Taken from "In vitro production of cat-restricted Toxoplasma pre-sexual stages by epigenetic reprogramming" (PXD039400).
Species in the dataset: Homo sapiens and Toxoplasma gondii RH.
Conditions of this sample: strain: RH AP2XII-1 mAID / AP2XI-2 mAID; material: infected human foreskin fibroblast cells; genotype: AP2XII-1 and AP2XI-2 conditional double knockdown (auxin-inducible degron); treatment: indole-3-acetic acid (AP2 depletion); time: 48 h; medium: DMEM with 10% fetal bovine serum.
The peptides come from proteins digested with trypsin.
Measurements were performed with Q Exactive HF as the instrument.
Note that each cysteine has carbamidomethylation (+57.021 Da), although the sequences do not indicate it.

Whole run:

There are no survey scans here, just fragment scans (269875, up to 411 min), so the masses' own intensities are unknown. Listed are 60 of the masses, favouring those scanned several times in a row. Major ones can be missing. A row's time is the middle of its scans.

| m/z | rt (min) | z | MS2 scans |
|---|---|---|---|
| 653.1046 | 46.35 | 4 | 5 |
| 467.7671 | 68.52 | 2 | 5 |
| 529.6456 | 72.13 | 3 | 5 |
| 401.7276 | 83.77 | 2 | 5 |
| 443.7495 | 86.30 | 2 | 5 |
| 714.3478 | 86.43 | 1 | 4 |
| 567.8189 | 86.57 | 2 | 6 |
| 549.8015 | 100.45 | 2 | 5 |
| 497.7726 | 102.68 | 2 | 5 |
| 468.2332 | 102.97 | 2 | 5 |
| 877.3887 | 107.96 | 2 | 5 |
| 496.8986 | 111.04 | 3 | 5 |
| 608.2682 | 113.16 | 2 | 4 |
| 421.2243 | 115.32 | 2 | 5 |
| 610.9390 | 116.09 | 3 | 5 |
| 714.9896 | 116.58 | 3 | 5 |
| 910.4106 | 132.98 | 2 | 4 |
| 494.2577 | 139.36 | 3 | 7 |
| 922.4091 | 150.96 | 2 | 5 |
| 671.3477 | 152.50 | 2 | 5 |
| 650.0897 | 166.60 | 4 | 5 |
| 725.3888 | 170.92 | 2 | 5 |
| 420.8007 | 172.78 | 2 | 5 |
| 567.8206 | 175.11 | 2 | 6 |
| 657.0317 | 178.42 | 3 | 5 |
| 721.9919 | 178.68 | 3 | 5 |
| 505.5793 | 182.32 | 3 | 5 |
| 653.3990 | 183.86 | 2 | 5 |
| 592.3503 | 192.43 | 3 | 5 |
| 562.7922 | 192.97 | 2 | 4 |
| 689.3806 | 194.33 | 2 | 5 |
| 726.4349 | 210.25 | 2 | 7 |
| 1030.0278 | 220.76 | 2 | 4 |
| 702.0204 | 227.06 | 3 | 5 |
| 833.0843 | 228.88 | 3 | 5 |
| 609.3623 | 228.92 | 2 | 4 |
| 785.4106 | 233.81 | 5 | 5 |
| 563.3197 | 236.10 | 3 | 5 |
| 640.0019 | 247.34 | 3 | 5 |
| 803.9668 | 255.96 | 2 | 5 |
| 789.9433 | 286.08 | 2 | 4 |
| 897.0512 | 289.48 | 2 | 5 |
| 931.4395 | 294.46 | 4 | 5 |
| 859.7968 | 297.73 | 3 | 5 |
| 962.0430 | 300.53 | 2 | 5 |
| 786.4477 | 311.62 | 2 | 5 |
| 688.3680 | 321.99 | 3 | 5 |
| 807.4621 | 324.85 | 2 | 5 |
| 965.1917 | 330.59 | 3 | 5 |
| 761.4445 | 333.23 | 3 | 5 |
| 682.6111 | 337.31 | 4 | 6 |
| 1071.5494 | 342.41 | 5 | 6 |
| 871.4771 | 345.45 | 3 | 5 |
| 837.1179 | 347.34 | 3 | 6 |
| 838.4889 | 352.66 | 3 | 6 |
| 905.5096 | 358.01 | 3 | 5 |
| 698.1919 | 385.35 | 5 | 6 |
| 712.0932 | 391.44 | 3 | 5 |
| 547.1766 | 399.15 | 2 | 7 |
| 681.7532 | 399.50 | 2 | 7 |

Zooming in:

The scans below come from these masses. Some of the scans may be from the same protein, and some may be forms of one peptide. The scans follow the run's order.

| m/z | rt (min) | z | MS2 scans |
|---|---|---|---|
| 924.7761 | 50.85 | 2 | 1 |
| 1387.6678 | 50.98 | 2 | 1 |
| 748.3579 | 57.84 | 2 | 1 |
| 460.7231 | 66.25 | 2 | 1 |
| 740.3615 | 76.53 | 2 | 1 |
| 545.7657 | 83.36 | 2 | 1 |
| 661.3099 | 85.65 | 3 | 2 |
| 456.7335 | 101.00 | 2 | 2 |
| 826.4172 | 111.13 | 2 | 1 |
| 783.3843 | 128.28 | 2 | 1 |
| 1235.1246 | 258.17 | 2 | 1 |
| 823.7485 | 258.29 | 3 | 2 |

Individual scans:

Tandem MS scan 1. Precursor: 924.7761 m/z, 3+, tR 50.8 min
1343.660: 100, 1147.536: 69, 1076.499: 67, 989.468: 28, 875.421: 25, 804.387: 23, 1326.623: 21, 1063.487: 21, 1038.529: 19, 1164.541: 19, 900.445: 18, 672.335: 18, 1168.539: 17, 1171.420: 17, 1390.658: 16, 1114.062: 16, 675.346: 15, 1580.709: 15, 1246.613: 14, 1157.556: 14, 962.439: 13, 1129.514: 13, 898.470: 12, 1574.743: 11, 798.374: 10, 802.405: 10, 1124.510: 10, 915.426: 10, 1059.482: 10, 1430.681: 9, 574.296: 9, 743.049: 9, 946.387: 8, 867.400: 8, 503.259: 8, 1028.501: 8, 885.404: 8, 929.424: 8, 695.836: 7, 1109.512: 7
Call: IEPAANAASSGASAGSSPVASNAENSAGGAAK
Confidence: 0.90
Next best: none close
Protein: peptidylprolyl isomerase (TGRH88_053210, A0A7J6JXU9, Toxoplasma gondii)
Assigned peaks:
1343.660: 100 "y15+", 1147.536: 69 "y13+", 1076.499: 67 "y12+", 989.468: 28 "y11+", 875.421: 25 "y10+", 804.387: 23 "y9+", 1326.623: 21 "y15-NH3+", 1063.487: 21 "none", 1038.529: 19 "none", 1164.541: 19 "none", 900.445: 18 "none", 672.335: 18 "y15++", 1168.539: 17 "none", 1171.420: 17 "none", 1390.658: 16 "none", 1114.062: 16 "none", 675.346: 15 "y8+", 1580.709: 15 "none", 1246.613: 14 "y14+", 1157.556: 14 "none", 962.439: 13 "none", 1129.514: 13 "none", 898.470: 12 "none", 1574.743: 11 "y18+", 798.374: 10 "none", 802.405: 10 "none", 1124.510: 10 "none", 915.426: 10 "none", 1059.482: 10 "y12-NH3+", 1430.681: 9 "y16+", 574.296: 9 "none", 743.049: 9 "none", 946.387: 8 "none", 867.400: 8 "none", 503.259: 8 "none", 1028.501: 8 "none", 885.404: 8 "none", 929.424: 8 "none", 695.836: 7 "none", 1109.512: 7 "none"

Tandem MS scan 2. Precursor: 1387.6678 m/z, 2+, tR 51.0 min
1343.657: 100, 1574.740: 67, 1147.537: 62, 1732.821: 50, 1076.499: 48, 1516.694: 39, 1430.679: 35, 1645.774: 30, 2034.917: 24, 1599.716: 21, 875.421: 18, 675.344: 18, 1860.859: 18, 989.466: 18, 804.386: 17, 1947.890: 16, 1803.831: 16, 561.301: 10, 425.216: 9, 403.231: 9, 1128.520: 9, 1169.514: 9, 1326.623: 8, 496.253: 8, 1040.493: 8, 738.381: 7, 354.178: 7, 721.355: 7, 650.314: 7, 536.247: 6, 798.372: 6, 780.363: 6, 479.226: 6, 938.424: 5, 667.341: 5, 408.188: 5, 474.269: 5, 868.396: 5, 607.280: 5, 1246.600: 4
Call: IEPAANAASSGASAGSSPVASNAENSAGGAAK at M+2
Confidence: 0.99
Next best: none close
Protein: peptidylprolyl isomerase (TGRH88_053210, A0A7J6JXU9, Toxoplasma gondii)
Assigned peaks:
1343.657: 100 "y15+", 1574.740: 67 "y18+", 1147.537: 62 "y13+", 1732.821: 50 "y20+", 1076.499: 48 "y12+", 1516.694: 39 "none", 1430.679: 35 "y16+", 1645.774: 30 "y19+", 2034.917: 24 "y24+", 1599.716: 21 "none", 875.421: 18 "y10+", 675.344: 18 "y8+", 1860.859: 18 "y22+", 989.466: 18 "y11+", 804.386: 17 "y9+", 1947.890: 16 "y23+", 1803.831: 16 "y21+", 561.301: 10 "y7+", 425.216: 9 "internal PAANA", 403.231: 9 "y5+", 1128.520: 9 "none", 1169.514: 9 "none", 1326.623: 8 "y15-NH3+", 496.253: 8 "internal PAANAA", 1040.493: 8 "b12+", 738.381: 7 "b8+", 354.178: 7 "internal PAAN", 721.355: 7 "b8-NH3+", 650.314: 7 "b7-NH3+", 536.247: 6 "none", 798.372: 6 "none", 780.363: 6 "none", 479.226: 6 "none", 938.424: 5 "none", 667.341: 5 "b7+", 408.188: 5 "none", 474.269: 5 "y6+", 868.396: 5 "none", 607.280: 5 "none", 1246.600: 4 "y14+"

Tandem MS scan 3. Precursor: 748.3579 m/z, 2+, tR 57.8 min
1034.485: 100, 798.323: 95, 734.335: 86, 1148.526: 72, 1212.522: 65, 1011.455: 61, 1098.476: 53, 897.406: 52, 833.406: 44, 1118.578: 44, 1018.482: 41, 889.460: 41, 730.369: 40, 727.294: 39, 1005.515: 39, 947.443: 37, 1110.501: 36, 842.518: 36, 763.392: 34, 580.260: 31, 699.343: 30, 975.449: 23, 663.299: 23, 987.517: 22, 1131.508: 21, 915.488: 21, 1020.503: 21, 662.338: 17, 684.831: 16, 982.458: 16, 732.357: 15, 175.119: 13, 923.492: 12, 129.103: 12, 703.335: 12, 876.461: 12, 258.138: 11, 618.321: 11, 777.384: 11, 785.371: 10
Call: VALNSNVAM(+15.99)CCIK
Confidence: 0.99
Next best: none close
Protein: peptidylprolyl isomerase (TGRH88_053210, A0A7J6JXU9, Toxoplasma gondii)
Assigned peaks:
1034.485: 100 "y9-CH4SO+", 798.323: 95 "y6+", 734.335: 86 "y6-CH4SO+", 1148.526: 72 "y10-CH4SO+", 1212.522: 65 "y10+", 1011.455: 61 "y8+", 1098.476: 53 "y9+", 897.406: 52 "y7+", 833.406: 44 "y7-CH4SO+", 1118.578: 44 "none", 1018.482: 41 "none", 889.460: 41 "none", 730.369: 40 "none", 727.294: 39 "y5+", 1005.515: 39 "none", 947.443: 37 "y8-CH4SO+", 1110.501: 36 "none", 842.518: 36 "none", 763.392: 34 "none", 580.260: 31 "y4+", 699.343: 30 "none", 975.449: 23 "none", 663.299: 23 "y11++", 987.517: 22 "none", 1131.508: 21 "none", 915.488: 21 "none", 1020.503: 21 "none", 662.338: 17 "none", 684.831: 16 "none", 982.458: 16 "none", 732.357: 15 "none", 175.119: 13 "none", 923.492: 12 "none", 129.103: 12 "y1-H2O+", 703.335: 12 "none", 876.461: 12 "none", 258.138: 11 "none", 618.321: 11 "none", 777.384: 11 "none", 785.371: 10 "none"

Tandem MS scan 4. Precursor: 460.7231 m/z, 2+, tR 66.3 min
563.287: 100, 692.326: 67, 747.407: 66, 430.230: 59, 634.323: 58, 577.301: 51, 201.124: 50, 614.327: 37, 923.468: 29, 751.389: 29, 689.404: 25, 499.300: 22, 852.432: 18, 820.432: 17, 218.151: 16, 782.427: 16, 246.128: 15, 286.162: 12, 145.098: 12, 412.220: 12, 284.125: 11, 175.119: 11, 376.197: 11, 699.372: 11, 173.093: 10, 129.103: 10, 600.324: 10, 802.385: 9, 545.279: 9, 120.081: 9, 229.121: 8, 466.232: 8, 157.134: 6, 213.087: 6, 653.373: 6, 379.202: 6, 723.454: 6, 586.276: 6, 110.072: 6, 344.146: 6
Call: DLDFPDAK
Confidence: 0.99
Next best: none close
Protein: peptidylprolyl isomerase (TGRH88_053210, A0A7J6JXU9, Toxoplasma gondii)
Assigned peaks:
563.287: 100 "none", 692.326: 67 "y6+", 747.407: 66 "none", 430.230: 59 "y4+", 634.323: 58 "none", 577.301: 51 "y5+", 201.124: 50 "a2+", 614.327: 37 "none", 923.468: 29 "none", 751.389: 29 "none", 689.404: 25 "none", 499.300: 22 "none", 852.432: 18 "none", 820.432: 17 "none", 218.151: 16 "y2+", 782.427: 16 "none", 246.128: 15 "none", 286.162: 12 "none", 145.098: 12 "none", 412.220: 12 "y4-H2O+", 284.125: 11 "internal PDA", 175.119: 11 "none", 376.197: 11 "none", 699.372: 11 "none", 173.093: 10 "none", 129.103: 10 "y1-H2O+", 600.324: 10 "none", 802.385: 9 "none", 545.279: 9 "none", 120.081: 9 "imm. F", 229.121: 8 "b2+", 466.232: 8 "none", 157.134: 6 "none", 213.087: 6 "none", 653.373: 6 "none", 379.202: 6 "none", 723.454: 6 "none", 586.276: 6 "none", 110.072: 6 "none", 344.146: 6 "b3+"

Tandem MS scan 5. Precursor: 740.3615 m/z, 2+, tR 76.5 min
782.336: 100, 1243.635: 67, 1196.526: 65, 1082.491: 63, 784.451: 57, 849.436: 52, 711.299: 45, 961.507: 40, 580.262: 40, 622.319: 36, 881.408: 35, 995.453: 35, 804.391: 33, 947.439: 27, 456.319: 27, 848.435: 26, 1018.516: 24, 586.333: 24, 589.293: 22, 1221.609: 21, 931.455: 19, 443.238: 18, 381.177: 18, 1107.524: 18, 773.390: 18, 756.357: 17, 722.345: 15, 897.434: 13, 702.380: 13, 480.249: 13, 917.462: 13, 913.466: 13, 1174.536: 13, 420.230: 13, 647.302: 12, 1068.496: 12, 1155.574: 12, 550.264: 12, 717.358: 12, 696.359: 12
Compared with scan 3, this peptide measures about 15.99 Da lighter. Shared peaks include scan 3's y4+. Shifted by that mass: scan 3's y5+ to 711.299, y6+ to 782.336, y7+ to 881.408, y8+ to 995.453, y9+ to 1082.491.
Call: VALNSNVAMCCIK
Confidence: 0.99
Next best: none close
Protein: peptidylprolyl isomerase (TGRH88_053210, A0A7J6JXU9, Toxoplasma gondii)
Assigned peaks:
782.336: 100 "y6+", 1243.635: 67 "none", 1196.526: 65 "y10+", 1082.491: 63 "y9+", 784.451: 57 "none", 849.436: 52 "none", 711.299: 45 "y5+", 961.507: 40 "none", 580.262: 40 "y4+", 622.319: 36 "none", 881.408: 35 "y7+", 995.453: 35 "y8+", 804.391: 33 "none", 947.439: 27 "none", 456.319: 27 "none", 848.435: 26 "none", 1018.516: 24 "none", 586.333: 24 "none", 589.293: 22 "none", 1221.609: 21 "none", 931.455: 19 "none", 443.238: 18 "none", 381.177: 18 "none", 1107.524: 18 "none", 773.390: 18 "none", 756.357: 17 "none", 722.345: 15 "none", 897.434: 13 "none", 702.380: 13 "none", 480.249: 13 "none", 917.462: 13 "none", 913.466: 13 "none", 1174.536: 13 "none", 420.230: 13 "y3+", 647.302: 12 "none", 1068.496: 12 "none", 1155.574: 12 "none", 550.264: 12 "none", 717.358: 12 "none", 696.359: 12 "none"

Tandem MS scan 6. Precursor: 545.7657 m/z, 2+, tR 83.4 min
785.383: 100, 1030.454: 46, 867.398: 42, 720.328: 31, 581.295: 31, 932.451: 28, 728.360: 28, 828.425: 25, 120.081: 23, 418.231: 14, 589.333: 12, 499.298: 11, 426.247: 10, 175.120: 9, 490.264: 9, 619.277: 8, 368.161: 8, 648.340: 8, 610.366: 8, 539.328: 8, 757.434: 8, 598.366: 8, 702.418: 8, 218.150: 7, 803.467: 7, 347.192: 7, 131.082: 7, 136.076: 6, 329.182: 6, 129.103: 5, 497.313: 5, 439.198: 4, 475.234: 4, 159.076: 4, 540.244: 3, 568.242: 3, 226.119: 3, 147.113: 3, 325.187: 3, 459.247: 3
Call: SAFGFYAEAK
Confidence: 0.99
Next best: none close
Protein: peptidylprolyl isomerase (TGRH88_053210, A0A7J6JXU9, Toxoplasma gondii)
Assigned peaks:
785.383: 100 "y7+", 1030.454: 46 "none", 867.398: 42 "none", 720.328: 31 "none", 581.295: 31 "y5+", 932.451: 28 "y8+", 728.360: 28 "y6+", 828.425: 25 "none", 120.081: 23 "imm. F", 418.231: 14 "y4+", 589.333: 12 "none", 499.298: 11 "none", 426.247: 10 "none", 175.120: 9 "none", 490.264: 9 "none", 619.277: 8 "none", 368.161: 8 "internal GFY", 648.340: 8 "none", 610.366: 8 "none", 539.328: 8 "none", 757.434: 8 "none", 598.366: 8 "none", 702.418: 8 "none", 218.150: 7 "y2+", 803.467: 7 "none", 347.192: 7 "y3+", 131.082: 7 "a2+", 136.076: 6 "imm. Y", 329.182: 6 "y3-H2O+", 129.103: 5 "y1-H2O+", 497.313: 5 "none", 439.198: 4 "internal GFYA", 475.234: 4 "none", 159.076: 4 "b2+", 540.244: 3 "none", 568.242: 3 "none", 226.119: 3 "none", 147.113: 3 "y1+", 325.187: 3 "none", 459.247: 3 "none"
Probable second peptide in the scan: VSASEEYFTCFHR/3 at m/z 544.91, with y1+ 175.120, y3+ 459.247, y4+ 619.277, y5+ 720.328, y6+ 867.398, y7+ 1030.454

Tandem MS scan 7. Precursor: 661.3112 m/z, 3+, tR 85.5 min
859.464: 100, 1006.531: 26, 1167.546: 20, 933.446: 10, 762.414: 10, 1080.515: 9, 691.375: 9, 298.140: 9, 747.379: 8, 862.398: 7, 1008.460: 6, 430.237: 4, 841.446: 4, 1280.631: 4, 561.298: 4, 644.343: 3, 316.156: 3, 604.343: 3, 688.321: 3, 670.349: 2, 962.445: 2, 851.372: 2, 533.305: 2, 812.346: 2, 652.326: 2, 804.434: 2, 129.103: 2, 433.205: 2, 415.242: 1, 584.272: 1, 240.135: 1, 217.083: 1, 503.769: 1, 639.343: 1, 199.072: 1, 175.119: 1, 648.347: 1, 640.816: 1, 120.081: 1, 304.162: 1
Call: EKGEEEISFADWKEER
Confidence: 0.99
Next best: none close
Protein: peptidylprolyl isomerase (TGRH88_053210, A0A7J6JXU9, Toxoplasma gondii)
Assigned peaks:
859.464: 100 "none", 1006.531: 26 "none", 1167.546: 20 "y9+", 933.446: 10 "y7+", 762.414: 10 "none", 1080.515: 9 "y8+", 691.375: 9 "none", 298.140: 9 "b3-NH3+", 747.379: 8 "y5+", 862.398: 7 "y6+", 1008.460: 6 "none", 430.237: 4 "none", 841.446: 4 "none", 1280.631: 4 "y10+", 561.298: 4 "y4+", 644.343: 3 "none", 316.156: 3 "none", 604.343: 3 "none", 688.321: 3 "none", 670.349: 2 "none", 962.445: 2 "none", 851.372: 2 "none", 533.305: 2 "none", 812.346: 2 "none", 652.326: 2 "none", 804.434: 2 "none", 129.103: 2 "none", 433.205: 2 "y3+", 415.242: 1 "none", 584.272: 1 "y9++", 240.135: 1 "b2-H2O+", 217.083: 1 "none", 503.769: 1 "none", 639.343: 1 "none", 199.072: 1 "none", 175.119: 1 "y1+", 648.347: 1 "none", 640.816: 1 "y10++", 120.081: 1 "imm. F", 304.162: 1 "y2+"
Probable second peptide in the scan: DTVFPASASALSR/2 at m/z 661.35, with b2+ 217.083, y5+ 533.305, y6+ 604.343, y7+ 691.375, y8+ 762.414, y9+ 859.464, y10+ 1006.531

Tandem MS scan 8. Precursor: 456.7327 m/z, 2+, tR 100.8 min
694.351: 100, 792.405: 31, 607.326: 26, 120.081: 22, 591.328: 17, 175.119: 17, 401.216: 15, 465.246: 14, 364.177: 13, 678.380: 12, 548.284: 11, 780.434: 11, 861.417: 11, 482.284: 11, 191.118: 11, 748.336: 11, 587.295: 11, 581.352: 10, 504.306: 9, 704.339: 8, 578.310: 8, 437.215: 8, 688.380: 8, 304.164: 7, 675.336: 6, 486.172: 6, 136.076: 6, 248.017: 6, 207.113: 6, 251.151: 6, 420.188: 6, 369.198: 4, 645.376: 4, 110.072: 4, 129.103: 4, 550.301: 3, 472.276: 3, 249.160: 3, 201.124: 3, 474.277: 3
Call: AFSGLFDR
Confidence: 0.99
Next best: none close
Protein: peptidylprolyl isomerase (TGRH88_053210, A0A7J6JXU9, Toxoplasma gondii)
Assigned peaks:
694.351: 100 "y6+", 792.405: 31 "none", 607.326: 26 "y5+", 120.081: 22 "imm. F", 591.328: 17 "none", 175.119: 17 "y1+", 401.216: 15 "none", 465.246: 14 "none", 364.177: 13 "none", 678.380: 12 "none", 548.284: 11 "none", 780.434: 11 "none", 861.417: 11 "none", 482.284: 11 "none", 191.118: 11 "a2+", 748.336: 11 "none", 587.295: 11 "none", 581.352: 10 "none", 504.306: 9 "none", 704.339: 8 "none", 578.310: 8 "none", 437.215: 8 "y3+", 688.380: 8 "none", 304.164: 7 "y5++", 675.336: 6 "none", 486.172: 6 "none", 136.076: 6 "none", 248.017: 6 "none", 207.113: 6 "none", 251.151: 6 "none", 420.188: 6 "y3-NH3+", 369.198: 4 "none", 645.376: 4 "none", 110.072: 4 "none", 129.103: 4 "none", 550.301: 3 "y4+", 472.276: 3 "none", 249.160: 3 "none", 201.124: 3 "none", 474.277: 3 "none"

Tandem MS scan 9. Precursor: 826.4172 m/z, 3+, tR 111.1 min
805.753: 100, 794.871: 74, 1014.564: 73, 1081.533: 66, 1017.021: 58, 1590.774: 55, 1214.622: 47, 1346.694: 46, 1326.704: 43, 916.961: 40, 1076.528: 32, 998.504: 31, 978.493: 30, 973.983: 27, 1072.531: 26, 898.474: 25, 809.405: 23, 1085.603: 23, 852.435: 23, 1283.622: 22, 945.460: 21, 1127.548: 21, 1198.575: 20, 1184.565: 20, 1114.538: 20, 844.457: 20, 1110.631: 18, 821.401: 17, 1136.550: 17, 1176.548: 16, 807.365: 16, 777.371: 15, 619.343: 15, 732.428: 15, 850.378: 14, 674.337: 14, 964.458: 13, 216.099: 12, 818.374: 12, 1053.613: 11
Call: TGGVESLELDEEDEKIINETKK at M+1
Confidence: 0.90
Next best: none close
Protein: peptidylprolyl isomerase (TGRH88_053210, A0A7J6JXU9, Toxoplasma gondii)
Assigned peaks:
805.753: 100 "none", 794.871: 74 "none", 1014.564: 73 "none", 1081.533: 66 "y18++", 1017.021: 58 "y17++", 1590.774: 55 "y13+", 1214.622: 47 "none", 1346.694: 46 "y11+", 1326.704: 43 "none", 916.961: 40 "y15++", 1076.528: 32 "none", 998.504: 31 "none", 978.493: 30 "none", 973.983: 27 "none", 1072.531: 26 "y18-H2O++", 898.474: 25 "none", 809.405: 23 "none", 1085.603: 23 "y9-NH3+", 852.435: 23 "y14++", 1283.622: 22 "none", 945.460: 21 "none", 1127.548: 21 "none", 1198.575: 20 "none", 1184.565: 20 "none", 1114.538: 20 "none", 844.457: 20 "none", 1110.631: 18 "none", 821.401: 17 "none", 1136.550: 17 "none", 1176.548: 16 "none", 807.365: 16 "b15-H2O++", 777.371: 15 "none", 619.343: 15 "y5+", 732.428: 15 "y6+", 850.378: 14 "none", 674.337: 14 "none", 964.458: 13 "none", 216.099: 12 "b3+", 818.374: 12 "none", 1053.613: 11 "none"

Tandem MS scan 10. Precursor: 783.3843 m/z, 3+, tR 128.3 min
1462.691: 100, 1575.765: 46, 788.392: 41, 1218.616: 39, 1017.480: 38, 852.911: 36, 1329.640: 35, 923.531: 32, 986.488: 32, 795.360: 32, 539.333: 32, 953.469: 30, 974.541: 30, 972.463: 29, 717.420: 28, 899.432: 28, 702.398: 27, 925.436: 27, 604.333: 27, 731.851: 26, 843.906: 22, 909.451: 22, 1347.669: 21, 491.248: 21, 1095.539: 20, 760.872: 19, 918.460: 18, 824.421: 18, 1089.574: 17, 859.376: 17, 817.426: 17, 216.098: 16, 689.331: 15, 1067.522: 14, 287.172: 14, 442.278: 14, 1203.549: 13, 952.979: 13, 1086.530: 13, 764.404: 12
Call: TGGVESLELDEEDEKIINETK
Confidence: 0.99
Next best: none close
Protein: peptidylprolyl isomerase (TGRH88_053210, A0A7J6JXU9, Toxoplasma gondii)
Assigned peaks:
1462.691: 100 "y12+", 1575.765: 46 "y13+", 788.392: 41 "y13++", 1218.616: 39 "y10+", 1017.480: 38 "y17++", 852.911: 36 "y14++", 1329.640: 35 "y11-H2O+", 923.531: 32 "none", 986.488: 32 "b18++", 795.360: 32 "none", 539.333: 32 "none", 953.469: 30 "none", 974.541: 30 "y8+", 972.463: 29 "none", 717.420: 28 "y6+", 899.432: 28 "none", 702.398: 27 "none", 925.436: 27 "none", 604.333: 27 "y5+", 731.851: 26 "y12++", 843.906: 22 "y14-H2O++", 909.451: 22 "y15++", 1347.669: 21 "y11+", 491.248: 21 "y4+", 1095.539: 20 "y19++", 760.872: 19 "none", 918.460: 18 "none", 824.421: 18 "none", 1089.574: 17 "y9+", 859.376: 17 "none", 817.426: 17 "none", 216.098: 16 "b3+", 689.331: 15 "none", 1067.522: 14 "none", 287.172: 14 "none", 442.278: 14 "none", 1203.549: 13 "none", 952.979: 13 "y16++", 1086.530: 13 "y19-H2O++", 764.404: 12 "none"

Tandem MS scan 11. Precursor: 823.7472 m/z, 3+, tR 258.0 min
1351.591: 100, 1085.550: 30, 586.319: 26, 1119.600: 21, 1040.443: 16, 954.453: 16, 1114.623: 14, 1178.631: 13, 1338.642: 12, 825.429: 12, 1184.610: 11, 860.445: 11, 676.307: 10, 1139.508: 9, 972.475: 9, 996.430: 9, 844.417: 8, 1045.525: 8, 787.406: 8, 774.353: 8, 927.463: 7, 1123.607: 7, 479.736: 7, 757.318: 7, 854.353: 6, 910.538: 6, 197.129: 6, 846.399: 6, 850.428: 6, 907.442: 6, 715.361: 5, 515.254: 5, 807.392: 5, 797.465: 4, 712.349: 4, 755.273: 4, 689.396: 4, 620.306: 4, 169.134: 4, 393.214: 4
Call: TQEWSAAIAAANAVLQEEPENVK
Confidence: 0.90
Next best: none close
Protein: peptidylprolyl isomerase (TGRH88_053210, A0A7J6JXU9, Toxoplasma gondii)
Assigned peaks:
1351.591: 100 "none", 1085.550: 30 "y9+", 586.319: 26 "y5+", 1119.600: 21 "none", 1040.443: 16 "none", 954.453: 16 "y8-H2O+", 1114.623: 14 "none", 1178.631: 13 "none", 1338.642: 12 "none", 825.429: 12 "none", 1184.610: 11 "y10+", 860.445: 11 "none", 676.307: 10 "none", 1139.508: 9 "none", 972.475: 9 "y8+", 996.430: 9 "none", 844.417: 8 "y7+", 1045.525: 8 "none", 787.406: 8 "none", 774.353: 8 "b7+", 927.463: 7 "none", 1123.607: 7 "none", 479.736: 7 "none", 757.318: 7 "b7-NH3+", 854.353: 6 "none", 910.538: 6 "none", 197.129: 6 "none", 846.399: 6 "none", 850.428: 6 "none", 907.442: 6 "none", 715.361: 5 "y6+", 515.254: 5 "none", 807.392: 5 "none", 797.465: 4 "none", 712.349: 4 "y13-NH3++", 755.273: 4 "none", 689.396: 4 "none", 620.306: 4 "none", 169.134: 4 "none", 393.214: 4 "none"

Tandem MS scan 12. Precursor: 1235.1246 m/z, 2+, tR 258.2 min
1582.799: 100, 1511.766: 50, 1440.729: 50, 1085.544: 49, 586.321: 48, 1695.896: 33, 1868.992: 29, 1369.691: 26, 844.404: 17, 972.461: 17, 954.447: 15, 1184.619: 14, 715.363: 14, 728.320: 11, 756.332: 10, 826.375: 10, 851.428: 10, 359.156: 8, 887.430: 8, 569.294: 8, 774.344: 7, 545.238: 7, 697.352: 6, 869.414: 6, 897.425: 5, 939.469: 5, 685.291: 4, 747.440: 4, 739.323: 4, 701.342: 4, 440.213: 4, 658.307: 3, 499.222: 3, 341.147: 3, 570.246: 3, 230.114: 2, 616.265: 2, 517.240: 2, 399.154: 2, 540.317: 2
Same neutral mass as scan 11, at another charge and at about the same time. The peaks in common include scan 11's b7+, y5+, y6+, y7+, y8+, y9+ and y10+.
Call: TQEWSAAIAAANAVLQEEPENVK
Confidence: 0.99
Next best: none close
Protein: peptidylprolyl isomerase (TGRH88_053210, A0A7J6JXU9, Toxoplasma gondii)
Assigned peaks:
1582.799: 100 "y15+", 1511.766: 50 "y14+", 1440.729: 50 "y13+", 1085.544: 49 "y9+", 586.321: 48 "y5+", 1695.896: 33 "y16+", 1868.992: 29 "none", 1369.691: 26 "y12+", 844.404: 17 "y7+", 972.461: 17 "y8+", 954.447: 15 "y8-H2O+", 1184.619: 14 "y10+", 715.363: 14 "y6+", 728.320: 11 "none", 756.332: 10 "b7-H2O+", 826.375: 10 "none", 851.428: 10 "none", 359.156: 8 "b3+", 887.430: 8 "b8+", 569.294: 8 "y5-NH3+", 774.344: 7 "b7+", 545.238: 7 "b4+", 697.352: 6 "y6-H2O+", 869.414: 6 "b8-H2O+", 897.425: 5 "none", 939.469: 5 "none", 685.291: 4 "b6-H2O+", 747.440: 4 "none", 739.323: 4 "none", 701.342: 4 "none", 440.213: 4 "internal PENV", 658.307: 3 "none", 499.222: 3 "none", 341.147: 3 "b3-H2O+", 570.246: 3 "none", 230.114: 2 "b2+", 616.265: 2 "none", 517.240: 2 "a4+", 399.154: 2 "none", 540.317: 2 "none"

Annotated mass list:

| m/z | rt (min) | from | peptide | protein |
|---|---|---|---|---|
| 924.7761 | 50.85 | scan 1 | IEPAANAASSGASAGSSPVASNAENSAGGAAK | peptidylprolyl isomerase (A0A7J6JXU9) |
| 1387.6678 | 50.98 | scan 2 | IEPAANAASSGASAGSSPVASNAENSAGGAAK at M+2 | peptidylprolyl isomerase (A0A7J6JXU9) |
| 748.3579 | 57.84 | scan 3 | VALNSNVAM(+15.99)CCIK | peptidylprolyl isomerase (A0A7J6JXU9) |
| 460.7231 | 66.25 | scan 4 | DLDFPDAK | peptidylprolyl isomerase (A0A7J6JXU9) |
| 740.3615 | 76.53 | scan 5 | VALNSNVAMCCIK | peptidylprolyl isomerase (A0A7J6JXU9) |
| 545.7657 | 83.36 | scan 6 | SAFGFYAEAK | peptidylprolyl isomerase (A0A7J6JXU9) |
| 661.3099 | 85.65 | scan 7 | EKGEEEISFADWKEER | peptidylprolyl isomerase (A0A7J6JXU9) |
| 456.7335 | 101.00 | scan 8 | AFSGLFDR | peptidylprolyl isomerase (A0A7J6JXU9) |
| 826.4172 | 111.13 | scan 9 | TGGVESLELDEEDEKIINETKK at M+1 | peptidylprolyl isomerase (A0A7J6JXU9) |
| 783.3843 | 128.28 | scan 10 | TGGVESLELDEEDEKIINETK | peptidylprolyl isomerase (A0A7J6JXU9) |
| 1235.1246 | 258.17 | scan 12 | TQEWSAAIAAANAVLQEEPENVK | peptidylprolyl isomerase (A0A7J6JXU9) |
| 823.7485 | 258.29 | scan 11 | TQEWSAAIAAANAVLQEEPENVK | peptidylprolyl isomerase (A0A7J6JXU9) |

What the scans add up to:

- Scans 1, 2, 3, 4, 5, 6, 7, 8, 9, 10, 11 and 12: 9 peptides of peptidylprolyl isomerase (TGRH88_053210, A0A7J6JXU9, Toxoplasma gondii). These scans cover residues 94-101, 105-140, 150-159, 196-203, 242-257, 293-314 and 340-371 of its 580 residues.